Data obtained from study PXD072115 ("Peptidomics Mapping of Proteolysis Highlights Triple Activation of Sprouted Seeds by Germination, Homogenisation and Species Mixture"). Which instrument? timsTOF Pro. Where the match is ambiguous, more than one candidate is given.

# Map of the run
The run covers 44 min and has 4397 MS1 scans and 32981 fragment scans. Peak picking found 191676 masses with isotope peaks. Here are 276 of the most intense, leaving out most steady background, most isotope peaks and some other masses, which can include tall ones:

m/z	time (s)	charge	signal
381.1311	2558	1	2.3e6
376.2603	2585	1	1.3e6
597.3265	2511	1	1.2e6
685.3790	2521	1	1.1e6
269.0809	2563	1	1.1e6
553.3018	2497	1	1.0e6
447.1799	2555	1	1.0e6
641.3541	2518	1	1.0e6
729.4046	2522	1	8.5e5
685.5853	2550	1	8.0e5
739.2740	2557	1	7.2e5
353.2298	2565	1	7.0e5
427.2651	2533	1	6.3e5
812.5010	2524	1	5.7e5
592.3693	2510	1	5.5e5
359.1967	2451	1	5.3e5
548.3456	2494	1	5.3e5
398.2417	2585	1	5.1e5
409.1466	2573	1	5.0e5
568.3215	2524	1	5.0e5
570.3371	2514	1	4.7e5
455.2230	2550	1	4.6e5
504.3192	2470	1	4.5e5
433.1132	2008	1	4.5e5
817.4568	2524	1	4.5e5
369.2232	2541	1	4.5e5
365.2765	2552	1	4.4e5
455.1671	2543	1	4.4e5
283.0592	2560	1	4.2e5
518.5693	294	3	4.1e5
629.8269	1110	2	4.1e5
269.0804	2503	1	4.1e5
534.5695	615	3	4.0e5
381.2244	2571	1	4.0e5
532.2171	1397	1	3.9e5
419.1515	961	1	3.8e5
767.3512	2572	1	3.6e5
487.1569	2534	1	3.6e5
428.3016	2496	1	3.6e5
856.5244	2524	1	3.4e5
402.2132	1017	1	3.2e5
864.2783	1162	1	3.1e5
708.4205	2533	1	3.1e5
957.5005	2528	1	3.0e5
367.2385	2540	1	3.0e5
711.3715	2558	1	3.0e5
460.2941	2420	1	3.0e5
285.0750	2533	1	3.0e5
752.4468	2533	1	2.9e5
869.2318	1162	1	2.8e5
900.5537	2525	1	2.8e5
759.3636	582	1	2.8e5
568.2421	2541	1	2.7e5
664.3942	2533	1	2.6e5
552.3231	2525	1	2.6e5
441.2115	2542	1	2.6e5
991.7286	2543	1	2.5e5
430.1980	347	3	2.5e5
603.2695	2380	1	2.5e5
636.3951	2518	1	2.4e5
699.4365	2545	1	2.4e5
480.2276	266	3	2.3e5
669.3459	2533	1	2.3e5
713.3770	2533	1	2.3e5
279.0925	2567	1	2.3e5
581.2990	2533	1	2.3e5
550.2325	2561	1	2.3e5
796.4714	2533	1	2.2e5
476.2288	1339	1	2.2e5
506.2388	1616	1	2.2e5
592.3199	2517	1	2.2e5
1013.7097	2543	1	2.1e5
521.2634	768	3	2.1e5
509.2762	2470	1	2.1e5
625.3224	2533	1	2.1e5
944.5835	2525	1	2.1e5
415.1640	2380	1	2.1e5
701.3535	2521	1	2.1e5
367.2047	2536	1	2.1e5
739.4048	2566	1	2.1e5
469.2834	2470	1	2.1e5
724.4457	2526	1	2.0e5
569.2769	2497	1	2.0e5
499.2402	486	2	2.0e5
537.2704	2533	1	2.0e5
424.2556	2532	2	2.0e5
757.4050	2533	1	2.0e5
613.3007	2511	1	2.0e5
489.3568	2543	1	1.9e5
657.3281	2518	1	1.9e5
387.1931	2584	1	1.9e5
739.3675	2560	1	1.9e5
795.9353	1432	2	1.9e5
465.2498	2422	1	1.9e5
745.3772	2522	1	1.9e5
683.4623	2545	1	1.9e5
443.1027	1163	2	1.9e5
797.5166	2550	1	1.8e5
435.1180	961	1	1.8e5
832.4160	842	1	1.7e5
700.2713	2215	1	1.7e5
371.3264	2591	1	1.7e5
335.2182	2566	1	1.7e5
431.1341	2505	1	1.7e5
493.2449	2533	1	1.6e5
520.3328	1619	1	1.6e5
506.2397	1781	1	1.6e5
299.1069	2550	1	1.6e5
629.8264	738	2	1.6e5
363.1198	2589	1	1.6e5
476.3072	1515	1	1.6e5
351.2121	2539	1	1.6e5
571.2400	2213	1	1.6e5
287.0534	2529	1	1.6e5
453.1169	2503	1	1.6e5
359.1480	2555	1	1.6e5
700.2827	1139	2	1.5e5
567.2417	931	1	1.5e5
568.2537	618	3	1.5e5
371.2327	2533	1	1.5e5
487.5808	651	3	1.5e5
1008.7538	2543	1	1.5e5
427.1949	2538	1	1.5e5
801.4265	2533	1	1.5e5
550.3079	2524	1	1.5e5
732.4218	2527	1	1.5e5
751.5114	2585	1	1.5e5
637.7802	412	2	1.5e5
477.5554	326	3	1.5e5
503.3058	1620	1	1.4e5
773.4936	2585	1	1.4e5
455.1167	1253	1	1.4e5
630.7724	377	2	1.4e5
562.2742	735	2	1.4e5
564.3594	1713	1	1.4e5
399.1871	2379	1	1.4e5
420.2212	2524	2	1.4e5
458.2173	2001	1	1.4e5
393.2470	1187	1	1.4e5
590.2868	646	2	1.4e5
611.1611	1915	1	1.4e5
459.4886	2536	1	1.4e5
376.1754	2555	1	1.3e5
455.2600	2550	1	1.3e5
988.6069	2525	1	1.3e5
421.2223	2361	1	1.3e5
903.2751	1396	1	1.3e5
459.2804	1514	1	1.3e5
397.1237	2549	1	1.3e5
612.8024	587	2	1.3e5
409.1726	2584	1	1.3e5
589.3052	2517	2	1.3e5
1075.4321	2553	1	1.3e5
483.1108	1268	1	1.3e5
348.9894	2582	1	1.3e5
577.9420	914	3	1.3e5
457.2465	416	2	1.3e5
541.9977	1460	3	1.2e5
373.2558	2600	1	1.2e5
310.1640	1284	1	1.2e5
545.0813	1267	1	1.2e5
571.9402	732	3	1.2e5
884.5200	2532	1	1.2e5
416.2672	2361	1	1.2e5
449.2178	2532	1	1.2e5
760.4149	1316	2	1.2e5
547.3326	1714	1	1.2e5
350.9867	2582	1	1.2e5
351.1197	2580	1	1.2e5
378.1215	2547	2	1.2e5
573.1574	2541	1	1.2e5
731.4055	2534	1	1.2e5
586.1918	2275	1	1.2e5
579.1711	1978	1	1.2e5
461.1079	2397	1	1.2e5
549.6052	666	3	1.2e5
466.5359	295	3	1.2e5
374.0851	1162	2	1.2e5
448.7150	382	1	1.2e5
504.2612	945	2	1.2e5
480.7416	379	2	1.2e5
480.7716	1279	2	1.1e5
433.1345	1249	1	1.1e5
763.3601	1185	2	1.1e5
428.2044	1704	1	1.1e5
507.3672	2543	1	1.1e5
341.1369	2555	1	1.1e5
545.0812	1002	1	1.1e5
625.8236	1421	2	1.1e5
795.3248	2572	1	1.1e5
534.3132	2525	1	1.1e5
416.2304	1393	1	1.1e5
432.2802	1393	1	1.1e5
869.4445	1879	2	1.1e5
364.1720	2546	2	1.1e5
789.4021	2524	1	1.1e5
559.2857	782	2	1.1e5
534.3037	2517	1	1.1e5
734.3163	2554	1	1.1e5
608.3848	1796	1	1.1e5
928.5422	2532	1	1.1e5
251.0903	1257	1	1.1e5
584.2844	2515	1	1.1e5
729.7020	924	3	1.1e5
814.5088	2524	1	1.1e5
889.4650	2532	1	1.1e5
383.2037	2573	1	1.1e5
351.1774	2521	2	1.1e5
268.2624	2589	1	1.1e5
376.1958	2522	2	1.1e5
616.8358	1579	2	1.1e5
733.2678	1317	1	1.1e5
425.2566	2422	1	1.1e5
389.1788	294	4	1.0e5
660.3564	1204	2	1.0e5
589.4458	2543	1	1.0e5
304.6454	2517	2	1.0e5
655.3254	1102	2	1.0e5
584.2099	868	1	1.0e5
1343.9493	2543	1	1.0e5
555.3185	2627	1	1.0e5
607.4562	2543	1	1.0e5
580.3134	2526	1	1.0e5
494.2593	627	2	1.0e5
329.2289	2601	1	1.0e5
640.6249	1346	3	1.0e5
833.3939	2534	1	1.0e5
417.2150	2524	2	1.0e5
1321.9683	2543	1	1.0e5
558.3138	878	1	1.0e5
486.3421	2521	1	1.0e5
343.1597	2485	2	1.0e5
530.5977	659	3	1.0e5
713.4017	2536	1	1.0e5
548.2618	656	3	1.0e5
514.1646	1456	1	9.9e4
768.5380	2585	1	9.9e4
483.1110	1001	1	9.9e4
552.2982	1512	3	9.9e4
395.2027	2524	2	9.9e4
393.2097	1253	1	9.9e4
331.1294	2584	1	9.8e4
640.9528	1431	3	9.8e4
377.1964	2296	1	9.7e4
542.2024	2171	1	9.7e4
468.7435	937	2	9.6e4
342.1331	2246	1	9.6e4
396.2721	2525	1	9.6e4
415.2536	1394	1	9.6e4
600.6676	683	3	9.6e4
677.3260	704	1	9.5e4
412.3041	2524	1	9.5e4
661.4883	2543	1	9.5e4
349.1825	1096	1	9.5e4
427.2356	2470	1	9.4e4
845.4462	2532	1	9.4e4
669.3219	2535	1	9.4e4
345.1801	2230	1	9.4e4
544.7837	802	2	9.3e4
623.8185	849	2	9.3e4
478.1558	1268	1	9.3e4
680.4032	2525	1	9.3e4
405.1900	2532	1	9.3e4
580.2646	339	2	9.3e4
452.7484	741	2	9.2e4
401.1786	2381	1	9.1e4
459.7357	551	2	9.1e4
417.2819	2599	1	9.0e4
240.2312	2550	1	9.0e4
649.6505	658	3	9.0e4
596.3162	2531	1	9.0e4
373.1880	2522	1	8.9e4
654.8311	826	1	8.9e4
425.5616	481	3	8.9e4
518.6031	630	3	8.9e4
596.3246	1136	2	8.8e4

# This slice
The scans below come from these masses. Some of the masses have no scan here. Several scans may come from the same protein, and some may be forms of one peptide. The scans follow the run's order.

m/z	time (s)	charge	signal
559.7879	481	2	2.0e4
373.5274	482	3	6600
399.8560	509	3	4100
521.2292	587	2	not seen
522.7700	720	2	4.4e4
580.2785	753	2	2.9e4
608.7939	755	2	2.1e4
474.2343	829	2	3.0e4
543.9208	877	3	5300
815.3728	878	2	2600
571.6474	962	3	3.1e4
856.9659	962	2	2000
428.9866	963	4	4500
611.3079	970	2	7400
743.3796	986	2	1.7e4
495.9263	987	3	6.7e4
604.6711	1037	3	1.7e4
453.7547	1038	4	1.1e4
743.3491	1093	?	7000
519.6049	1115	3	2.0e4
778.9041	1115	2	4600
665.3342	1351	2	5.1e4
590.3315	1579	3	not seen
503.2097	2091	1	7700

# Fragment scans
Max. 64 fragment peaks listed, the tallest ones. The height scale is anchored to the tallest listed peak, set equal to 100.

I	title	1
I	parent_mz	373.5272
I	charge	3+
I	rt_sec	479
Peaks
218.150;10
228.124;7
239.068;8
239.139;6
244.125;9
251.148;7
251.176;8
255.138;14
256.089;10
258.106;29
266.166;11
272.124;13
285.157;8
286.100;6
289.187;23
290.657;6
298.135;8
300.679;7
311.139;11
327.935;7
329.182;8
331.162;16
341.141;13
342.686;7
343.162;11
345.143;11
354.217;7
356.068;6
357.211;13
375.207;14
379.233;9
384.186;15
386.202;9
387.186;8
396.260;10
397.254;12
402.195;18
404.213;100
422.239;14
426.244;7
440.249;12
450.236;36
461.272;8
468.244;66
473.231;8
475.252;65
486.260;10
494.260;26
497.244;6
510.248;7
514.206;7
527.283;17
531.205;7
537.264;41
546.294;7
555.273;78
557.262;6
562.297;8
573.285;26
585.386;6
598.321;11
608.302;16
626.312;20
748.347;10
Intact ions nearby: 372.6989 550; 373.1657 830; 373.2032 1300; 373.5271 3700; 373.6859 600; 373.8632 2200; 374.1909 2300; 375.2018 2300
What each peak is: 218.150 is y2 +AK | 289.187 is y3 +A | 404.213 is y4 +D | 475.252 is y5 +A | 546.294 is y6 +A | 748.347 is y8 +DS | 486.260 is b4 | 573.285 is b5 +S | 386.202 is y4-H2O | 387.186 is y4-NH3 | 468.244 is b4-H2O | 555.273 is b5-H2O | 626.312 is b6-H2O | 258.106 is internal AAD | 331.162 is internal KDS | 345.143 is internal DSAA | 357.211 is internal LKD
Peptide: ELKDSAADAAK
Assignment confidence: secure
Could also be: nothing close
Source protein: Late embryogenesis abundant protein At3g53040 (LOC101492177, A0A1S3E2A8)

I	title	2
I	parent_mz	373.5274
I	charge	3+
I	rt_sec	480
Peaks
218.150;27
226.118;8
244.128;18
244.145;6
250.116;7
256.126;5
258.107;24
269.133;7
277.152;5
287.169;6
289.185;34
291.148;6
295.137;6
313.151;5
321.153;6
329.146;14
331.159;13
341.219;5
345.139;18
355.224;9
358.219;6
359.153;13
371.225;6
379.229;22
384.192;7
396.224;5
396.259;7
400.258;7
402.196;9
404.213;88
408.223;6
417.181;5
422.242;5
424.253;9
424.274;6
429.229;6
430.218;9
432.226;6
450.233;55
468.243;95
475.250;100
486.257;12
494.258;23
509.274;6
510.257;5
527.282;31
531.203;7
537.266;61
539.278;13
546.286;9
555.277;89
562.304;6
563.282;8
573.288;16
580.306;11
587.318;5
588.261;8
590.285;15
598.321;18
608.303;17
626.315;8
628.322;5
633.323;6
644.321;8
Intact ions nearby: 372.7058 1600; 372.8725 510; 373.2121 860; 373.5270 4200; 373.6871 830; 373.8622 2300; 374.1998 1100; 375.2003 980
The same precursor as scan 1 and at about the same time. The peaks in common include that scan's b4, b5, y2, y3, y4, y5 and y6.
What each peak is: 218.150 is y2 +AK | 289.185 is y3 +A | 404.213 is y4 +D | 475.250 is y5 +A | 546.286 is y6 +A | 633.323 is y7 +S | 371.225 is b3 +ELK | 486.257 is b4 +D | 573.288 is b5 +S | 644.321 is b6 +A | 430.218 is y9-NH3^2 | 468.243 is b4-H2O | 555.277 is b5-H2O | 626.315 is b6-H2O | 244.128 is internal KD | 258.107 is internal AAD | 313.151 is internal KDS-H2O | 329.146 is internal AADA | 331.159 is internal KDS | 345.139 is internal DSAA | 402.196 is internal KDSA
Peptide: ELKDSAADAAK
Assignment confidence: secure
Could also be: nothing close
Source protein: Late embryogenesis abundant protein At3g53040 (LOC101492177, A0A1S3E2A8)

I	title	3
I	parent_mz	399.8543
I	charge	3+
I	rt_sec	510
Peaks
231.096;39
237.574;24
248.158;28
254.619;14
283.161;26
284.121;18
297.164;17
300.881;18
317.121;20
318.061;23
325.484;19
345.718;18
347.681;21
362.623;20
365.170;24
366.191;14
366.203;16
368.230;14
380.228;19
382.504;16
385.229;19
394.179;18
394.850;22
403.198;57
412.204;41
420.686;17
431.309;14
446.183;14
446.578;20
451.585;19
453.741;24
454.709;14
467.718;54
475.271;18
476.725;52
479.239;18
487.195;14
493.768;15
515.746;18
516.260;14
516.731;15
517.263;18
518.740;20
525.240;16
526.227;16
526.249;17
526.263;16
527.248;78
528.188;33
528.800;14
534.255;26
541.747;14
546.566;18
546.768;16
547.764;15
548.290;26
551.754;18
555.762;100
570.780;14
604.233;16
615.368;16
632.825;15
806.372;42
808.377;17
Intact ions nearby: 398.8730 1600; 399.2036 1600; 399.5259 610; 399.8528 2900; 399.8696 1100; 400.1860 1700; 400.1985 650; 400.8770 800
What each peak is: 283.161 is y4^2 | 347.681 is y5^2 +E | 412.204 is y6^2 +E | 476.725 is y7^2 +E | 527.248 is y8^2 +T | 555.762 is y9^2 +G | 385.229 is y3-NH3 | 548.290 is y4-NH3 | 806.372 is y6-NH3 | 403.198 is y6-H2O^2 | 467.718 is y7-H2O^2 | 518.740 is y8-NH3^2 | 394.179 is parent-NH3^3
Peptide: SGTEEEYARR
Assignment confidence: secure
Could also be: nothing close
Source protein: Late embryogenesis abundant protein At3g53040 (LOC101492177, A0A1S3E2A8)

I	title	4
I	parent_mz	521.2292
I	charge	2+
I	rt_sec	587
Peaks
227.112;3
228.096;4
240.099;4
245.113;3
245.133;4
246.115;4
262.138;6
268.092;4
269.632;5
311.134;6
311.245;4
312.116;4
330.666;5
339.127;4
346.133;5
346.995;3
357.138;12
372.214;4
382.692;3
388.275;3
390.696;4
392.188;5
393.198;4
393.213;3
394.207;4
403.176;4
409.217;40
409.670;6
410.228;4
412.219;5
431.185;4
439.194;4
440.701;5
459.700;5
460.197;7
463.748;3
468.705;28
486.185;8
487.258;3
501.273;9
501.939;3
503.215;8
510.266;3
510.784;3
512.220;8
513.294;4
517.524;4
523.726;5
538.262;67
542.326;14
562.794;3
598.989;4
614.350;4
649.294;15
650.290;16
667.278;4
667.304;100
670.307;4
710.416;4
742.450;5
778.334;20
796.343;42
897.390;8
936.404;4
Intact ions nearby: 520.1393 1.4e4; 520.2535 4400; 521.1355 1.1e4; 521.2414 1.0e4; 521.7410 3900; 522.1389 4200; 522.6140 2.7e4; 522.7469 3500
What each peak is: 409.217 is y3 +YAR | 538.262 is y4 +E | 269.632 is y4^2 | 667.304 is y5 +E | 796.343 is y6 +E | 897.390 is y7 +T | 392.188 is y3-NH3 | 649.294 is y5-H2O | 778.334 is y6-H2O | 936.404 is y8-H2O | 468.705 is y8-H2O^2 | 228.096 is b3-H2O | 357.138 is b4-H2O | 486.185 is b5-H2O | 512.220 is parent-H2O^2
Peptide: SGTEEEYAR
Assignment confidence: secure
Could also be: nothing close
Source protein: Late embryogenesis abundant protein At3g53040 (LOC101492177, A0A1S3E2A8)

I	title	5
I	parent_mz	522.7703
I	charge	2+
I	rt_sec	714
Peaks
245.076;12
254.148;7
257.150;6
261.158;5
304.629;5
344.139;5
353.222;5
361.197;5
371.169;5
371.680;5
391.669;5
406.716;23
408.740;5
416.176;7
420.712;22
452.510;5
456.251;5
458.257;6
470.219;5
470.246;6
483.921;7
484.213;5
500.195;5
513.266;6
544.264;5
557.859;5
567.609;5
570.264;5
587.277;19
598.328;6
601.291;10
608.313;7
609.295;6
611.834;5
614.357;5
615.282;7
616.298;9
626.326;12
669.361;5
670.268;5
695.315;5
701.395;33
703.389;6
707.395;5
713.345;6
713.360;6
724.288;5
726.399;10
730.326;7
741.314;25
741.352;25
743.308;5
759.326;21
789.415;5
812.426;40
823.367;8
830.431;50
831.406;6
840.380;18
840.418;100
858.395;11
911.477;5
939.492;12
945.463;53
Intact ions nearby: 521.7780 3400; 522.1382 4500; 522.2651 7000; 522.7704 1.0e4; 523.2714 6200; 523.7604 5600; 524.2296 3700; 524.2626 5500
What each peak is: 458.257 is y5 | 614.357 is y6 +R | 701.395 is y7 +S | 830.431 is y8 +E | 945.463 is y9 +D | 344.139 is b3 +VDE | 587.277 is b5 +SR | 741.352 is b7 +PG | 840.418 is b8 +V | 420.712 is b8^2 | 939.492 is b9 +V | 470.246 is b9^2 | 812.426 is y8-H2O | 406.716 is y8-H2O^2 | 713.360 is a7 | 245.076 is internal DE | 254.148 is internal PGV
Peptide: VDESRPGVVS
Assignment confidence: secure
Could also be: nothing close
Source protein: Late embryogenesis abundant protein At3g53040 (LOC101492177, A0A1S3E2A8)

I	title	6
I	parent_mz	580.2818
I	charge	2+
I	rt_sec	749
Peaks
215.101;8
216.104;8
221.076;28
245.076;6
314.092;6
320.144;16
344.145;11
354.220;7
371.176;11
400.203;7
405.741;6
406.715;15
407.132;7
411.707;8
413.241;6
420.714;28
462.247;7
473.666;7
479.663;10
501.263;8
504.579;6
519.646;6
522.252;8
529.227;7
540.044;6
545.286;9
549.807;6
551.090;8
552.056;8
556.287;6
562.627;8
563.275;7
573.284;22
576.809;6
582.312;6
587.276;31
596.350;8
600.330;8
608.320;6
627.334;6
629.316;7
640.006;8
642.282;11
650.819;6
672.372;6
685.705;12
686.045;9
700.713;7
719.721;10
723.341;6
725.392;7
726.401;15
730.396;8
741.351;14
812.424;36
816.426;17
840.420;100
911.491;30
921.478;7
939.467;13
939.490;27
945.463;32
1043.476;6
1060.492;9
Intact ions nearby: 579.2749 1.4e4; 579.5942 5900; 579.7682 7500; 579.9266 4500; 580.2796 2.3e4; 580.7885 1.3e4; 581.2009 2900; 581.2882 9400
Against scan 5, this peptide measures about 115.02 Da heavier. Recurring here: scan 5's b3, b5, b7, b8, b8^2 and b9. Shifted by that mass: scan 5's y5 to 573.284 (y6 here), y7 to 816.426 (y8 here), y8 to 945.463 (y9 here), y9 to 1060.492 (y10 here).
What each peak is: 221.076 is y2 +SD | 320.144 is y3 +V | 573.284 is y6 +PGV | 816.426 is y8 +SR | 945.463 is y9 +E | 1060.492 is y10 +D | 215.101 is b2 +VD | 344.145 is b3 +E | 587.276 is b5 +SR | 741.351 is b7 +PG | 371.176 is b7^2 | 840.420 is b8 +V | 420.714 is b8^2 | 939.490 is b9 +V | 400.203 is y8-NH3^2 | 1043.476 is y10-NH3 | 723.341 is b7-H2O | 411.707 is b8-H2O^2 | 921.478 is b9-H2O | 812.424 is a8 | 911.491 is a9 | 245.076 is internal DE
Peptide: VDESRPGVVSD
Assignment confidence: secure
Could also be: nothing close
Source protein: Late embryogenesis abundant protein At3g53040 (LOC101492177, A0A1S3E2A8)

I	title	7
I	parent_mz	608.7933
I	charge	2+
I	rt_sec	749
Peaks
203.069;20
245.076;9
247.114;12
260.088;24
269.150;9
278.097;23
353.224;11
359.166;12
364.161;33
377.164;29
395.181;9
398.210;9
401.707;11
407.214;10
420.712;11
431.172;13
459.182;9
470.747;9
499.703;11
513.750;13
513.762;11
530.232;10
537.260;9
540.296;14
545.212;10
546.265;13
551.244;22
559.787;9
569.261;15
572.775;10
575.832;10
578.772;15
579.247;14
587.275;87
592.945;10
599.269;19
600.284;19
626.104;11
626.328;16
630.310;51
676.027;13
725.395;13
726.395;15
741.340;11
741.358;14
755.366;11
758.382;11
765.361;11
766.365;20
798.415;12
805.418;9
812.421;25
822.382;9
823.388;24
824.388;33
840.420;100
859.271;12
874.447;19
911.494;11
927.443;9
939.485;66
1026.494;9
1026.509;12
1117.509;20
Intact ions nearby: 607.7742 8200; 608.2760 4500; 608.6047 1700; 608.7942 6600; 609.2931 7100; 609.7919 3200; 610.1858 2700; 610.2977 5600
Relative to scan 6, the neutral mass is about 57.02 Da heavier. Recurring here: scan 6's b5, b7, b8, b8^2 and b9. Moved by the same mass: that scan's y2 to 278.097 (y3 here), y3 to 377.164 (y4 here), y6 to 630.310 (y7 here), y10 to 1117.509 (y11 here).
What each peak is: 278.097 is y3 +SDG | 377.164 is y4 +V | 630.310 is y7 +PGV | 1117.509 is y11 | 431.172 is b4 | 587.275 is b5 +R | 741.358 is b7 +PG | 840.420 is b8 +V | 420.712 is b8^2 | 939.485 is b9 +V | 1026.509 is b10 +S | 513.762 is b10^2 | 260.088 is y3-H2O | 569.261 is b5-H2O | 823.388 is b8-NH3 | 812.421 is a8 | 911.494 is a9 | 600.284 is parent-NH3^2 | 245.076 is internal DE | 398.210 is internal SRPG
Peptide: VDESRPGVVSDG
Assignment confidence: secure
Could also be: nothing close
Source protein: Late embryogenesis abundant protein At3g53040 (LOC101492177, A0A1S3E2A8)

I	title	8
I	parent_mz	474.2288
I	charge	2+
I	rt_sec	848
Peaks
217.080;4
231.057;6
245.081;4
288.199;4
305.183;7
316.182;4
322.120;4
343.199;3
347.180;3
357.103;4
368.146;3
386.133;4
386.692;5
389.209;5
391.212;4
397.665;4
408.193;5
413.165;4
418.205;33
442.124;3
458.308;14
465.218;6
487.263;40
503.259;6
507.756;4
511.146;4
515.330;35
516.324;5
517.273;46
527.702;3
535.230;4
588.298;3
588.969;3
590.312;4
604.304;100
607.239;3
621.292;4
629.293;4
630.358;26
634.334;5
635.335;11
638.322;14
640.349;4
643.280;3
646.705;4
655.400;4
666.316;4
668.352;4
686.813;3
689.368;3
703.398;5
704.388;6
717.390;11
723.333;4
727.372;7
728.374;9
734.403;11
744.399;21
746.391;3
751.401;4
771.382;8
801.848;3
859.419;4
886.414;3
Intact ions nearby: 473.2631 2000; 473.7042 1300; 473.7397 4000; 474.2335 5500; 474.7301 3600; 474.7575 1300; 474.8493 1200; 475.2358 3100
What each peak is: 418.205 is y4 | 517.273 is y5 +V | 604.304 is y6 +S | 717.390 is y7 +L | 413.165 is b4-H2O | 465.218 is parent-H2O^2
Peptide: DDLSVEGGR
Assignment confidence: probable
Could also be: nothing close
Source protein: Late embryogenesis abundant protein At3g53040 (LOC101492177, A0A1S3E2A8)

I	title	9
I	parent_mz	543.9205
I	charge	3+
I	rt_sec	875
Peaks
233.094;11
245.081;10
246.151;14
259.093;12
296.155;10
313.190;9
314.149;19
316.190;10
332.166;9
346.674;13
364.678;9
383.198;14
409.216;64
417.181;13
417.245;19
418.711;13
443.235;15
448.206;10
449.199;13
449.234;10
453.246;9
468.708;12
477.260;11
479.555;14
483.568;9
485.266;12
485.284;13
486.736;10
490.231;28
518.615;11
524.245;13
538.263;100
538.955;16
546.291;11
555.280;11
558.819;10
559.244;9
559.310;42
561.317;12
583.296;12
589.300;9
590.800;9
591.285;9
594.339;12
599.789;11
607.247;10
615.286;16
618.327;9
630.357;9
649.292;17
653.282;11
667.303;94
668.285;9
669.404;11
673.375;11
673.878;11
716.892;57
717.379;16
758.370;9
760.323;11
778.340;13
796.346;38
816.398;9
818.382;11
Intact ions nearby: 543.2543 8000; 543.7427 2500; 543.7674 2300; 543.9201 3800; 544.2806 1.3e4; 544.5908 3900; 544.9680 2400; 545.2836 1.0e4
Compared with scan 4, this peptide measures about 588.30 Da heavier. Shared peaks include that scan's y3, y4, y5 and y6.
What each peak is: 246.151 is y2 +AR | 409.216 is y3 +Y | 538.263 is y4 +E | 667.303 is y5 +E | 796.346 is y6 +E | 449.199 is y7^2 +T | 490.231 is b4 | 589.300 is b5 +V | 649.292 is y5-H2O | 778.340 is y6-H2O | 468.708 is y8-H2O^2 | 816.398 is b8-H2O
Peptide: TKEMVSGTEEEYAR
Assignment confidence: secure
Could also be: nothing close
Source protein: Late embryogenesis abundant protein At3g53040 (LOC101492177, A0A1S3E2A8)

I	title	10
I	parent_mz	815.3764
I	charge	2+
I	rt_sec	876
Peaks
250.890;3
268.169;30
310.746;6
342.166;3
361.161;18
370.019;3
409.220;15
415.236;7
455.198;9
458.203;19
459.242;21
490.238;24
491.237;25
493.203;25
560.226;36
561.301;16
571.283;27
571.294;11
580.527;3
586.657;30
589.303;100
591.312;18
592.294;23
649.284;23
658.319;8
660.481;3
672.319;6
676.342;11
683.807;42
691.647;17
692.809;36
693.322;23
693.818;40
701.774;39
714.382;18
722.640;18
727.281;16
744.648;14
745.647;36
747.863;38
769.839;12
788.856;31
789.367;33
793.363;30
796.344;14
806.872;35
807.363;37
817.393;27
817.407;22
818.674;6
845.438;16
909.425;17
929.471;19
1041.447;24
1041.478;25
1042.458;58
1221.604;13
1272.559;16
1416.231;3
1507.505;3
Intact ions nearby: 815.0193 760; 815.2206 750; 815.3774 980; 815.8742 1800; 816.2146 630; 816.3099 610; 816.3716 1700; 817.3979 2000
The same neutral mass as scan 9, at another charge and at about the same time. The peaks in common include scan 9's b4, b5, y3 and y6.
What each peak is: 409.220 is y3 +YAR | 796.344 is y6 +EEE | 1041.447 is y9 +SGT | 490.238 is b4 | 589.303 is b5 +V | 676.342 is b6 +S | 692.809 is b12^2 | 649.284 is y5-H2O | 342.166 is b3-NH3 | 571.294 is b5-H2O | 658.319 is b6-H2O | 683.807 is b12-H2O^2 | 806.872 is parent-NH3^2
Peptide: TKEMVSGTEEEYAR
Assignment confidence: favoured
Could also be: nothing close
Source protein: Late embryogenesis abundant protein At3g53040 (LOC101492177, A0A1S3E2A8), if the peptide is right

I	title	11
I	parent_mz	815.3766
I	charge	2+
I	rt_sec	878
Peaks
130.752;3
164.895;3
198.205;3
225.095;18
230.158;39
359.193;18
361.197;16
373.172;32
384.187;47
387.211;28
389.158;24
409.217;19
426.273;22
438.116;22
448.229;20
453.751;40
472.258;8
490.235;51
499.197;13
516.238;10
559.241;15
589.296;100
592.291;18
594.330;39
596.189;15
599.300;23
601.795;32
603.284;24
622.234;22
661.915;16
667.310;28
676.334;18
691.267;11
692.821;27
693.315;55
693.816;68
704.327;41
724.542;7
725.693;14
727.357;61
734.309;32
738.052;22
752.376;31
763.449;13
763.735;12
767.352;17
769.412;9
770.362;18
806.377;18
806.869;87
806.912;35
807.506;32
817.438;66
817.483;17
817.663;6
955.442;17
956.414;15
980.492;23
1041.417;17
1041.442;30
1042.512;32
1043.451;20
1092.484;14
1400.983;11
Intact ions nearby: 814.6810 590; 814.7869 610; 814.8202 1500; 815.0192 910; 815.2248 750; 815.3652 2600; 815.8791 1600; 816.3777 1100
Same neutral mass as scan 9, in a different charge state and at about the same time. Recurring here: scan 9's b4, b5, y3 and y5.
What each peak is: 409.217 is y3 +YAR | 667.310 is y5 +EE | 1041.442 is y9 | 359.193 is b3 +TKE | 490.235 is b4 +M | 589.296 is b5 +V | 676.334 is b6 +S | 1092.484 is b10 | 806.377 is parent-H2O^2 | 806.869 is parent-NH3^2
Peptide: TKEMVSGTEEEYAR
Assignment confidence: secure
Could also be: nothing close
Source protein: Late embryogenesis abundant protein At3g53040 (LOC101492177, A0A1S3E2A8)

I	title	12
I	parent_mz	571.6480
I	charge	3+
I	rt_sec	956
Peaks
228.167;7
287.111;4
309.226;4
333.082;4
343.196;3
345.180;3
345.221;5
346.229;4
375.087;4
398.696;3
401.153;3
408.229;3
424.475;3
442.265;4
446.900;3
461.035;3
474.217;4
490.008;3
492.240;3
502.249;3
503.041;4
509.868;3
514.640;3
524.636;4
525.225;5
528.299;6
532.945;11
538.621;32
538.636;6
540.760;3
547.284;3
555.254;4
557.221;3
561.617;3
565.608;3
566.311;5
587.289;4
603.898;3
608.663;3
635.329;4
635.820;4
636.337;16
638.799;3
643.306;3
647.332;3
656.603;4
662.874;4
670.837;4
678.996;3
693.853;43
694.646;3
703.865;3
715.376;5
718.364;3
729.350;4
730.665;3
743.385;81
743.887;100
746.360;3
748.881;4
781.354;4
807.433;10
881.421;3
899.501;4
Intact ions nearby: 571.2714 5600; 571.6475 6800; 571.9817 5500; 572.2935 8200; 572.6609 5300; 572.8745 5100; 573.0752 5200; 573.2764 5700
What each peak is: 345.221 is y3 +GLR | 547.284 is y5 +SD | 899.501 is y9 | 528.299 is y10^2 +R | 636.337 is y12^2 +ES | 693.853 is y13^2 +D | 743.385 is y14^2 +V | 807.433 is y15^2 +K | 538.621 is y15^3 | 228.167 is b2 +VK | 442.265 is b4 +VD | 309.226 is b3-H2O | 343.196 is internal KVD | 743.887 is y14^2+i
Peptide: VKVDESRPGVVSDGLR
Assignment confidence: secure
Could also be: nothing close
Source protein: Late embryogenesis abundant protein At3g53040 (LOC101492177, A0A1S3E2A8)

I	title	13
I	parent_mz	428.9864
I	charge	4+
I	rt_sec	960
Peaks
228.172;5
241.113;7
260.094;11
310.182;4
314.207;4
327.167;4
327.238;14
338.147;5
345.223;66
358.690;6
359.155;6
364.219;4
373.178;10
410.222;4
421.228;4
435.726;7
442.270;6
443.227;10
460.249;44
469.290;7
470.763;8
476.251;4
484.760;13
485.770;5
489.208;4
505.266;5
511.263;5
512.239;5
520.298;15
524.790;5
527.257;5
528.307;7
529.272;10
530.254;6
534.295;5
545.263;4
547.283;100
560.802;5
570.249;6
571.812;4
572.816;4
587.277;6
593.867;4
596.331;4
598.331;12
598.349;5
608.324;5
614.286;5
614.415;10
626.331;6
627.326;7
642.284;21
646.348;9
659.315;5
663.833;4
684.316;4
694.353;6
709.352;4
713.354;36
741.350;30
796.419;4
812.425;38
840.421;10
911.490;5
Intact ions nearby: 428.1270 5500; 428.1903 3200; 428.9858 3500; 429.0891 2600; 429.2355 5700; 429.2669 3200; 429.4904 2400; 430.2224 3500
The same neutral mass as scan 12, in a different charge state and at about the same time. Shared peaks include that scan's b2, b4, y3, y5 and y10^2.
What each peak is: 345.223 is y3 +GLR | 460.249 is y4 +D | 547.283 is y5 +S | 646.348 is y6 +V | 528.307 is y10^2 | 571.812 is y11^2 +S | 228.172 is b2 +VK | 327.238 is b3 +V | 442.270 is b4 +D | 911.490 is b8 | 484.760 is b9^2 +G | 534.295 is b10^2 +V | 443.227 is y4-NH3 | 529.272 is y5-H2O | 530.254 is y5-NH3 | 627.326 is y12-H2O^2 | 796.419 is b7-H2O | 476.251 is b9-NH3^2 | 359.155 is internal VSDG
Peptide: VKVDESRPGVVSDGLR
Assignment confidence: secure
Could also be: nothing close
Source protein: Late embryogenesis abundant protein At3g53040 (LOC101492177, A0A1S3E2A8)

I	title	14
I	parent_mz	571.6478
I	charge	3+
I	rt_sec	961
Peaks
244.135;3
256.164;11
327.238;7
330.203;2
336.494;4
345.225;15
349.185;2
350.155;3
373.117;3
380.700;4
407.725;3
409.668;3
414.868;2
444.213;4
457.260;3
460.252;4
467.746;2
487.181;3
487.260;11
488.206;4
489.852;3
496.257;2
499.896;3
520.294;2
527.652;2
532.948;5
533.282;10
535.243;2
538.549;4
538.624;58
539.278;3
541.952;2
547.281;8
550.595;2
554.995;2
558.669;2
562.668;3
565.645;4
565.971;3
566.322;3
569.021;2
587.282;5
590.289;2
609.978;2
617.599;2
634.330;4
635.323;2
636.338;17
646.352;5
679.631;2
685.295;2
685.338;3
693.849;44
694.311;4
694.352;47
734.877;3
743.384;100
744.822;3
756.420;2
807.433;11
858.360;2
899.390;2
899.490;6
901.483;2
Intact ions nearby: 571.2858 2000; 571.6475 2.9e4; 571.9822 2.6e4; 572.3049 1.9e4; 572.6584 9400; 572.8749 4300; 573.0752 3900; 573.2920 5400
The same precursor as scan 12 and at about the same time. The peaks in common include scan 12's y3, y5, y9, y12^2, y13^2, y14^2, y15^2 and y15^3.
What each peak is: 345.225 is y3 +GLR | 460.252 is y4 +D | 547.281 is y5 +S | 646.352 is y6 +V | 899.490 is y9 +PGV | 636.338 is y12^2 +ESR | 693.849 is y13^2 +D | 743.384 is y14^2 +V | 807.433 is y15^2 +K | 538.624 is y15^3 | 327.238 is b3 +VKV | 407.725 is b7^2 | 685.338 is y13-NH3^2 | 734.877 is y14-NH3^2 | 565.645 is parent-H2O^3 | 565.971 is parent-NH3^3 | 256.164 is internal GVV | 488.206 is internal DESR | 694.352 is y13^2+i
Peptide: VKVDESRPGVVSDGLR
Assignment confidence: secure
Could also be: nothing close
Source protein: Late embryogenesis abundant protein At3g53040 (LOC101492177, A0A1S3E2A8)

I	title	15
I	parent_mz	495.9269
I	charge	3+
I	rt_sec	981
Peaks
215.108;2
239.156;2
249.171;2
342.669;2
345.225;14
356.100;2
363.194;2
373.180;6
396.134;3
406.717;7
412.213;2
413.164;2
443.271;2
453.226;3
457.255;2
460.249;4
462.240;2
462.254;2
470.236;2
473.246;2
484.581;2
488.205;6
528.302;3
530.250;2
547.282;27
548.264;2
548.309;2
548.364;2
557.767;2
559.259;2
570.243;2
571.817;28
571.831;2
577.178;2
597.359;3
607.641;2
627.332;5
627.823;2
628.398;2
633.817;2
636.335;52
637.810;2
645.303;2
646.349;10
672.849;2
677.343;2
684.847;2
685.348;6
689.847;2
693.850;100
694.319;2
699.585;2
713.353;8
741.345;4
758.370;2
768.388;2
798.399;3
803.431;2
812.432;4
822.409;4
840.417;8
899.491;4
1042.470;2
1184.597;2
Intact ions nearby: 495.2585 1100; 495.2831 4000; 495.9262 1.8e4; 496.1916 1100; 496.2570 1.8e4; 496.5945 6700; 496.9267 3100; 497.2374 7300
Compared with scan 13, this peptide measures about 227.16 Da lighter. Shared peaks include that scan's y3, y4, y5, y6, y10^2 and y11^2.
What each peak is: 345.225 is y3 +GLR | 460.249 is y4 +D | 547.282 is y5 +S | 646.349 is y6 +V | 899.491 is y9 +PGV | 528.302 is y10^2 +R | 571.817 is y11^2 +S | 636.335 is y12^2 +E | 693.850 is y13^2 +D | 342.669 is b6^2 | 741.345 is b7 +G | 840.417 is b8 +V | 530.250 is y5-NH3 | 627.332 is y12-H2O^2 | 627.823 is y12-NH3^2 | 684.847 is y13-H2O^2 | 413.164 is b4-H2O | 570.243 is b5-NH3 | 822.409 is b8-H2O | 713.353 is a7 | 373.180 is internal ESR | 470.236 is internal ESRP | 488.205 is internal DESR
Peptide: VDESRPGVVSDGLR
Assignment confidence: secure
Could also be: nothing close
Source protein: Late embryogenesis abundant protein At3g53040 (LOC101492177, A0A1S3E2A8)

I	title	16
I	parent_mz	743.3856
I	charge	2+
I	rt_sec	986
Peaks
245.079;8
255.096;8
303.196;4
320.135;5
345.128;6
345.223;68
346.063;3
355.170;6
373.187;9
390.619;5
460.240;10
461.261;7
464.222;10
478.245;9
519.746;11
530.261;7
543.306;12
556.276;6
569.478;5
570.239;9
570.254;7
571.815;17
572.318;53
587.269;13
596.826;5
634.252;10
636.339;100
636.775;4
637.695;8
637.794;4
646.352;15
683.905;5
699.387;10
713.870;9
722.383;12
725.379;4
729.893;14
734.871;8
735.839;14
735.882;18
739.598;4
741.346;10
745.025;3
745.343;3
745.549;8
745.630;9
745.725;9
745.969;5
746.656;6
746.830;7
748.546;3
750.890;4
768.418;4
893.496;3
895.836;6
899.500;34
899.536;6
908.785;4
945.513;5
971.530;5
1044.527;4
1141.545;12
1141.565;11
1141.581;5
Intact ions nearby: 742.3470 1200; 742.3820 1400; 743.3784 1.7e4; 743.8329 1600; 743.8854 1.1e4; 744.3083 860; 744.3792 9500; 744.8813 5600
Same neutral mass as scan 15, at another charge and at about the same time. The peaks in common include scan 15's b7, y3, y6, y9, y11^2 and y12^2.
What each peak is: 345.223 is y3 +GLR | 646.352 is y6 +VSD | 899.500 is y9 +PGV | 571.815 is y11^2 +SR | 636.339 is y12^2 +E | 587.269 is b5 | 741.346 is b7 +PG | 1141.545 is b11 | 530.261 is y5-NH3 | 570.254 is b5-NH3 | 734.871 is parent-NH3^2
Peptide: VDESRPGVVSDGLR
Assignment confidence: probable
Could also be: nothing close
Source protein: Late embryogenesis abundant protein At3g53040 (LOC101492177, A0A1S3E2A8)

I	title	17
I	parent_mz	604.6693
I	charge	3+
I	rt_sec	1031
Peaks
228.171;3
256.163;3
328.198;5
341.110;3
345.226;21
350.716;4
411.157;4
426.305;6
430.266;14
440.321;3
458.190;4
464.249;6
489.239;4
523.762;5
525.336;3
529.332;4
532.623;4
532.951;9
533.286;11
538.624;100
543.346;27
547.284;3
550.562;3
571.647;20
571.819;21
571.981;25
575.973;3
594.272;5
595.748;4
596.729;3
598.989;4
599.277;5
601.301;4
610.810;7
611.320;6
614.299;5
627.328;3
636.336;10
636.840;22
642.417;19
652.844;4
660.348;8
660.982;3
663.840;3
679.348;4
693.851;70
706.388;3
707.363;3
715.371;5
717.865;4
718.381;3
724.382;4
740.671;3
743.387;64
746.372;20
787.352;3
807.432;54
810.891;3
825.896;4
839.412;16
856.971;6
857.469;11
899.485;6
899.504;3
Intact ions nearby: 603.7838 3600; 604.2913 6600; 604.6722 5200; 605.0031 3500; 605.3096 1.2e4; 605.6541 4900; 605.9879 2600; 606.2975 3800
Relative to scan 12, this peptide measures about 99.06 Da heavier. Shared peaks include that scan's y3, y5, y9, y12^2, y13^2, y14^2, y15^2 and y15^3.
What each peak is: 345.226 is y3 +GLR | 547.284 is y5 +SD | 899.504 is y9 | 571.819 is y11^2 +SR | 636.336 is y12^2 +E | 693.851 is y13^2 +D | 743.387 is y14^2 +V | 807.432 is y15^2 +K | 538.624 is y15^3 | 856.971 is y16^2 +V | 571.647 is y16^3 | 426.305 is b4 | 328.198 is y3-NH3 | 627.328 is y12-H2O^2 | 598.989 is parent-NH3^3 | 571.981 is y16^3+i | 857.469 is y16^2+i
Peptide: VVKVDESRPGVVSDGLR
Assignment confidence: secure
Could also be: nothing close
Source protein: Late embryogenesis abundant protein At3g53040 (LOC101492177, A0A1S3E2A8)

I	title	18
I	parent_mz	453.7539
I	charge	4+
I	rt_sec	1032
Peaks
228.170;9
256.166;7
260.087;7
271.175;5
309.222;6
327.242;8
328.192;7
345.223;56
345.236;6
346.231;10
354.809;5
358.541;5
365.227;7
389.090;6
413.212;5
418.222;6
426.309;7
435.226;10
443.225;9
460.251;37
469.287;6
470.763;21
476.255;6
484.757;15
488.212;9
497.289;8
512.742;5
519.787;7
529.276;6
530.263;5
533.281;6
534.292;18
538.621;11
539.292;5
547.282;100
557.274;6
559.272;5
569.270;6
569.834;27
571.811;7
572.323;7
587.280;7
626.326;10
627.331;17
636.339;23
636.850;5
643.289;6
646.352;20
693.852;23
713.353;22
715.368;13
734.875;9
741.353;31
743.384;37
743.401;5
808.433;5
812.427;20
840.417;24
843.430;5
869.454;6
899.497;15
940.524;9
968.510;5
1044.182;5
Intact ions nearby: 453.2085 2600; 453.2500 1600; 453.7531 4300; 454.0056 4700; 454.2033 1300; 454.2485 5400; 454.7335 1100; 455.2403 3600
Same neutral mass as scan 17, in a different charge state and at about the same time. Recurring here: that scan's y3, y5, y9, y11^2, y12^2, y13^2, y14^2 and y15^3.
What each peak is: 345.223 is y3 +GLR | 460.251 is y4 +D | 547.282 is y5 +S | 646.352 is y6 +V | 899.497 is y9 +PGV | 571.811 is y11^2 +SR | 636.339 is y12^2 +E | 693.852 is y13^2 +D | 743.384 is y14^2 +V | 538.621 is y15^3 +K | 327.242 is b3 +VVK | 426.309 is b4 +V | 271.175 is b5^2 +D | 534.292 is b10^2 | 328.192 is y3-NH3 | 443.225 is y4-NH3 | 529.276 is y5-H2O | 530.263 is y5-NH3 | 519.787 is y10-NH3^2 | 627.331 is y12-H2O^2 | 734.875 is y14-NH3^2 | 228.170 is internal VK | 256.166 is internal GVV | 260.087 is internal SDG | 488.212 is internal DESR
Peptide: VVKVDESRPGVVSDGLR
Assignment confidence: secure
Could also be: nothing close
Source protein: Late embryogenesis abundant protein At3g53040 (LOC101492177, A0A1S3E2A8)

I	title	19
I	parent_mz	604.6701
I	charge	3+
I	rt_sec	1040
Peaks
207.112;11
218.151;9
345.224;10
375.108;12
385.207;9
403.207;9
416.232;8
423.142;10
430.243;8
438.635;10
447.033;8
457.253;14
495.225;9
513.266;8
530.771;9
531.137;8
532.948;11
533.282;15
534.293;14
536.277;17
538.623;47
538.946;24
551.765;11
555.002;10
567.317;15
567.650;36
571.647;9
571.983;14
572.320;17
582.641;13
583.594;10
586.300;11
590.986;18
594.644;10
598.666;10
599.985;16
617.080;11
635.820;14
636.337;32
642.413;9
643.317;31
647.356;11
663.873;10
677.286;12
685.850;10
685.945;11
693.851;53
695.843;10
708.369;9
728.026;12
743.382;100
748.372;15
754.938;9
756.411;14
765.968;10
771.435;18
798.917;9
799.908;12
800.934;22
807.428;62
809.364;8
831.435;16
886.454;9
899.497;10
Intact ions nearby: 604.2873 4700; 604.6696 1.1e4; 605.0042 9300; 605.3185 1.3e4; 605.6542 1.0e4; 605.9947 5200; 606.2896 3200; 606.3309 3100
Same neutral mass as scan 18, at another charge and at about the same time. The peaks in common include scan 18's b10^2, y3, y9, y12^2, y13^2, y14^2 and y15^3.
What each peak is: 345.224 is y3 +GLR | 899.497 is y9 | 636.337 is y12^2 +ESR | 693.851 is y13^2 +D | 743.382 is y14^2 +V | 807.428 is y15^2 +K | 538.623 is y15^3 | 571.647 is y16^3 +V | 457.253 is b8^2 | 534.293 is b10^2 +PG | 798.917 is y15-NH3^2 | 598.666 is parent-H2O^3 | 571.983 is y16^3+i | 572.320 is y16^3+2i
Peptide: VVKVDESRPGVVSDGLR
Assignment confidence: probable
Could also be: nothing close
Source protein: Late embryogenesis abundant protein At3g53040 (LOC101492177, A0A1S3E2A8)

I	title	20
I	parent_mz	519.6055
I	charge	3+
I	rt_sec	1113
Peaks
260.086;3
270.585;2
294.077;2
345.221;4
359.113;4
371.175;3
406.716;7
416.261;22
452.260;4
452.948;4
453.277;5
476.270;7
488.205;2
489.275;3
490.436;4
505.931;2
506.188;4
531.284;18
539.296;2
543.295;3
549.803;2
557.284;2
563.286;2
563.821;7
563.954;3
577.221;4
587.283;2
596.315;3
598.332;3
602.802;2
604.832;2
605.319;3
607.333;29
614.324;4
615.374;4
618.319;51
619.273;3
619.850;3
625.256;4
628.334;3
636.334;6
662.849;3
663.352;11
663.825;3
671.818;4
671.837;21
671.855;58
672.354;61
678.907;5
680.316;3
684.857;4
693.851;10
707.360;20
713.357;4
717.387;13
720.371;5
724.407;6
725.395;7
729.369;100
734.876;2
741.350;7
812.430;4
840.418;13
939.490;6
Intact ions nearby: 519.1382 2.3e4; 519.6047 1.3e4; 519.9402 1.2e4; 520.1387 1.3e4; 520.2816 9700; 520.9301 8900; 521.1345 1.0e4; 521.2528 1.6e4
Against scan 15, the neutral mass is about 71.04 Da heavier. Shared peaks include scan 15's b7 and b8. Moved by the same mass, divided by the ion's charge: scan 15's y3 to 416.261 (y4 here), y4 to 531.284 (y5 here), y5 to 618.319 (y6 here), y6 to 717.387 (y7 here), y10^2 to 563.821 (y11^2 here).
What each peak is: 416.261 is y4 | 531.284 is y5 +D | 618.319 is y6 +S | 717.387 is y7 +V | 563.821 is y11^2 | 607.333 is y12^2 +S | 671.855 is y13^2 +E | 729.369 is y14^2 +D | 587.283 is b5 | 741.350 is b7 +PG | 371.175 is b7^2 | 840.418 is b8 +V | 939.490 is b9 +V | 598.332 is y12-H2O^2 | 662.849 is y13-H2O^2 | 720.371 is y14-H2O^2 | 713.357 is a7 | 260.086 is internal SDG | 488.205 is internal DESR | 672.354 is y13^2+i
Peptide: VDESRPGVVSDGLRA
Assignment confidence: secure
Could also be: nothing close
Source protein: Late embryogenesis abundant protein At3g53040 (LOC101492177, A0A1S3E2A8)

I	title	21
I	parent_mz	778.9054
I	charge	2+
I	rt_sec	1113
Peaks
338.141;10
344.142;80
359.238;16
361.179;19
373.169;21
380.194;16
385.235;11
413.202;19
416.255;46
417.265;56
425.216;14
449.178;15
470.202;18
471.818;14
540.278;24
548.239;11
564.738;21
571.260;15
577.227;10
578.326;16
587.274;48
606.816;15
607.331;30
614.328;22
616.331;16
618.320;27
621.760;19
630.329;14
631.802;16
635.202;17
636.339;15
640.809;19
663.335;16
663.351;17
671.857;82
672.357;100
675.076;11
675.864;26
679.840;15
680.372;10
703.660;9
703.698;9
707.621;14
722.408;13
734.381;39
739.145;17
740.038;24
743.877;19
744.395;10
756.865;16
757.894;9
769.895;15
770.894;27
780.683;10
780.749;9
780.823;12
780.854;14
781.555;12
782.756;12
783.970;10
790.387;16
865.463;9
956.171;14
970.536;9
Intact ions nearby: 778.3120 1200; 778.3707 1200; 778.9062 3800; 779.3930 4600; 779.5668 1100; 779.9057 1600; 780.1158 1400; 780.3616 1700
The same neutral mass as scan 20, at another charge and at about the same time. Shared peaks include that scan's b5, y4, y6, y12^2 and y13^2.
What each peak is: 359.238 is y3 +LRA | 416.255 is y4 +G | 618.320 is y6 +SD | 970.536 is y10 | 607.331 is y12^2 +SR | 671.857 is y13^2 +E | 344.142 is b3 +VDE | 587.274 is b5 +SR | 734.381 is b14^2 | 663.351 is y13-NH3^2 | 769.895 is parent-H2O^2 | 373.169 is internal SDGL | 672.357 is y13^2+i
Peptide: VDESRPGVVSDGLRA
Assignment confidence: secure
Could also be: nothing close
Source protein: Late embryogenesis abundant protein At3g53040 (LOC101492177, A0A1S3E2A8)

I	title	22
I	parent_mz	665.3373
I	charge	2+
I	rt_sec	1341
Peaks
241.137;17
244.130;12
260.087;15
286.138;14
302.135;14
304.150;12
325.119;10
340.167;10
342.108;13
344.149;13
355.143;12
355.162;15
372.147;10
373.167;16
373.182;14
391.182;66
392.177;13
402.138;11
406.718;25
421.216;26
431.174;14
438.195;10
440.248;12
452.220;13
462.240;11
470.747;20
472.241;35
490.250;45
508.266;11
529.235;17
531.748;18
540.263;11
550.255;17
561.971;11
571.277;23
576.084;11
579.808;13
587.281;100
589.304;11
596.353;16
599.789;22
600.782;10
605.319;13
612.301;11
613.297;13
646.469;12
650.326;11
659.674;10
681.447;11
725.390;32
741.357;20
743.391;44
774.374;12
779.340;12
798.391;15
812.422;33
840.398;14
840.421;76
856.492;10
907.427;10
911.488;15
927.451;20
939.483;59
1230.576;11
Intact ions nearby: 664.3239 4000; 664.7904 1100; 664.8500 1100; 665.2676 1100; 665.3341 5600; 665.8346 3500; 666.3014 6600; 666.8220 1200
Relative to scan 7, this peptide measures about 113.09 Da heavier. The peaks in common include scan 7's b4, b5, b7, b8 and b9. Shifted by that mass: that scan's y3 to 391.182 (y4 here), y4 to 490.250 (y5 here), y7 to 743.391 (y8 here), y11 to 1230.576 (y12 here).
What each peak is: 304.150 is y3 +DGL | 391.182 is y4 +S | 490.250 is y5 +V | 743.391 is y8 +PGV | 1230.576 is y12 | 344.149 is b3 +VDE | 431.174 is b4 +S | 587.281 is b5 +R | 741.357 is b7 +PG | 840.421 is b8 +V | 939.483 is b9 +V | 571.277 is b11^2 +SD | 599.789 is b12^2 +G | 286.138 is y3-H2O | 373.167 is y4-H2O | 472.241 is y5-H2O | 725.390 is y8-H2O | 812.422 is a8 | 911.488 is a9 | 260.087 is internal SDG | 302.135 is internal VSD | 373.182 is internal ESR | 440.248 is internal PGVVS
Peptide: VDESRPGVVSDGL
Assignment confidence: secure
Could also be: nothing close
Source protein: Late embryogenesis abundant protein At3g53040 (LOC101492177, A0A1S3E2A8)

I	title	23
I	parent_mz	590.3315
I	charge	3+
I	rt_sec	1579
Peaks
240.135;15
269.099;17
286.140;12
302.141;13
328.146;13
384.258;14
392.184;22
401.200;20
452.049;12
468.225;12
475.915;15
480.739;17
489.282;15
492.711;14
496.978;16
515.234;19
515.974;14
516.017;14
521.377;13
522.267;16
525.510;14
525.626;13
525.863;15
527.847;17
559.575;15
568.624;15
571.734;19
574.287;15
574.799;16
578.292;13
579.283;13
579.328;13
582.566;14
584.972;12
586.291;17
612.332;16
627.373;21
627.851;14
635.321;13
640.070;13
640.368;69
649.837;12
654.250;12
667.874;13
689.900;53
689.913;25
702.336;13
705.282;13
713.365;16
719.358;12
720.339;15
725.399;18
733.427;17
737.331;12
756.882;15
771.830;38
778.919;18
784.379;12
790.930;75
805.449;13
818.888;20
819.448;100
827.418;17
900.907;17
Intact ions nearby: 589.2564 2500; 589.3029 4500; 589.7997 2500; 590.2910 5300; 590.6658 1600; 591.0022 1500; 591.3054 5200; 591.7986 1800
What each peak is: 778.919 is y15^2 | 640.368 is b12^2 | 689.900 is b13^2 +V | 733.427 is b14^2 +S | 790.930 is b15^2 +D | 819.448 is b16^2 +G | 286.140 is y3-H2O | 521.377 is b5-H2O | 401.200 is internal VVSD
Peptide: LVVKVDESRPGVVSDGL
Assignment confidence: probable
Could also be: nothing close
Source protein: Late embryogenesis abundant protein At3g53040 (LOC101492177, A0A1S3E2A8)

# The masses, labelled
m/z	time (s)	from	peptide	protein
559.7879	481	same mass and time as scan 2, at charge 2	ELKDSAADAAK	Late embryogenesis abundant protein At3g53040 (A0A1S3E2A8)
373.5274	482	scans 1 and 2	ELKDSAADAAK	Late embryogenesis abundant protein At3g53040 (A0A1S3E2A8)
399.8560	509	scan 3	SGTEEEYARR	Late embryogenesis abundant protein At3g53040 (A0A1S3E2A8)
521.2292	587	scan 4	SGTEEEYAR	Late embryogenesis abundant protein At3g53040 (A0A1S3E2A8)
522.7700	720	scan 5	VDESRPGVVS	Late embryogenesis abundant protein At3g53040 (A0A1S3E2A8)
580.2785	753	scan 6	VDESRPGVVSD	Late embryogenesis abundant protein At3g53040 (A0A1S3E2A8)
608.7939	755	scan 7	VDESRPGVVSDG	Late embryogenesis abundant protein At3g53040 (A0A1S3E2A8)
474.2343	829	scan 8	DDLSVEGGR	Late embryogenesis abundant protein At3g53040 (A0A1S3E2A8)
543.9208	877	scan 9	TKEMVSGTEEEYAR	Late embryogenesis abundant protein At3g53040 (A0A1S3E2A8)
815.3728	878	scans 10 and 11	TKEMVSGTEEEYAR	Late embryogenesis abundant protein At3g53040 (A0A1S3E2A8)
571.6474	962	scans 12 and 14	VKVDESRPGVVSDGLR	Late embryogenesis abundant protein At3g53040 (A0A1S3E2A8)
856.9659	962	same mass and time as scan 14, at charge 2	VKVDESRPGVVSDGLR	Late embryogenesis abundant protein At3g53040 (A0A1S3E2A8)
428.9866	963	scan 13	VKVDESRPGVVSDGLR	Late embryogenesis abundant protein At3g53040 (A0A1S3E2A8)
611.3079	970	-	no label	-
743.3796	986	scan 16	VDESRPGVVSDGLR	Late embryogenesis abundant protein At3g53040 (A0A1S3E2A8)
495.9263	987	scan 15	VDESRPGVVSDGLR	Late embryogenesis abundant protein At3g53040 (A0A1S3E2A8)
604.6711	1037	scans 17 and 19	VVKVDESRPGVVSDGLR	Late embryogenesis abundant protein At3g53040 (A0A1S3E2A8)
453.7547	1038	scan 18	VVKVDESRPGVVSDGLR	Late embryogenesis abundant protein At3g53040 (A0A1S3E2A8)
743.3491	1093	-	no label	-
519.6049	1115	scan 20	VDESRPGVVSDGLRA	Late embryogenesis abundant protein At3g53040 (A0A1S3E2A8)
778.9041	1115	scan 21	VDESRPGVVSDGLRA	Late embryogenesis abundant protein At3g53040 (A0A1S3E2A8)
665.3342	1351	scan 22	VDESRPGVVSDGL	Late embryogenesis abundant protein At3g53040 (A0A1S3E2A8)
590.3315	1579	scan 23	LVVKVDESRPGVVSDGL	Late embryogenesis abundant protein At3g53040 (A0A1S3E2A8)
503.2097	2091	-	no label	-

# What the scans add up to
- Scans 1, 2, 3, 4, 5, 6, 7, 8, 9, 11, 12, 13, 14, 15, 16, 17, 18, 19, 20, 21, 22 and 23: 14 peptides of Late embryogenesis abundant protein At3g53040 (LOC101492177, A0A1S3E2A8). These scans cover residues 218-228, 241-255, 258-266 and 272-290 of its 316 residues. Scan 10 may belong here too.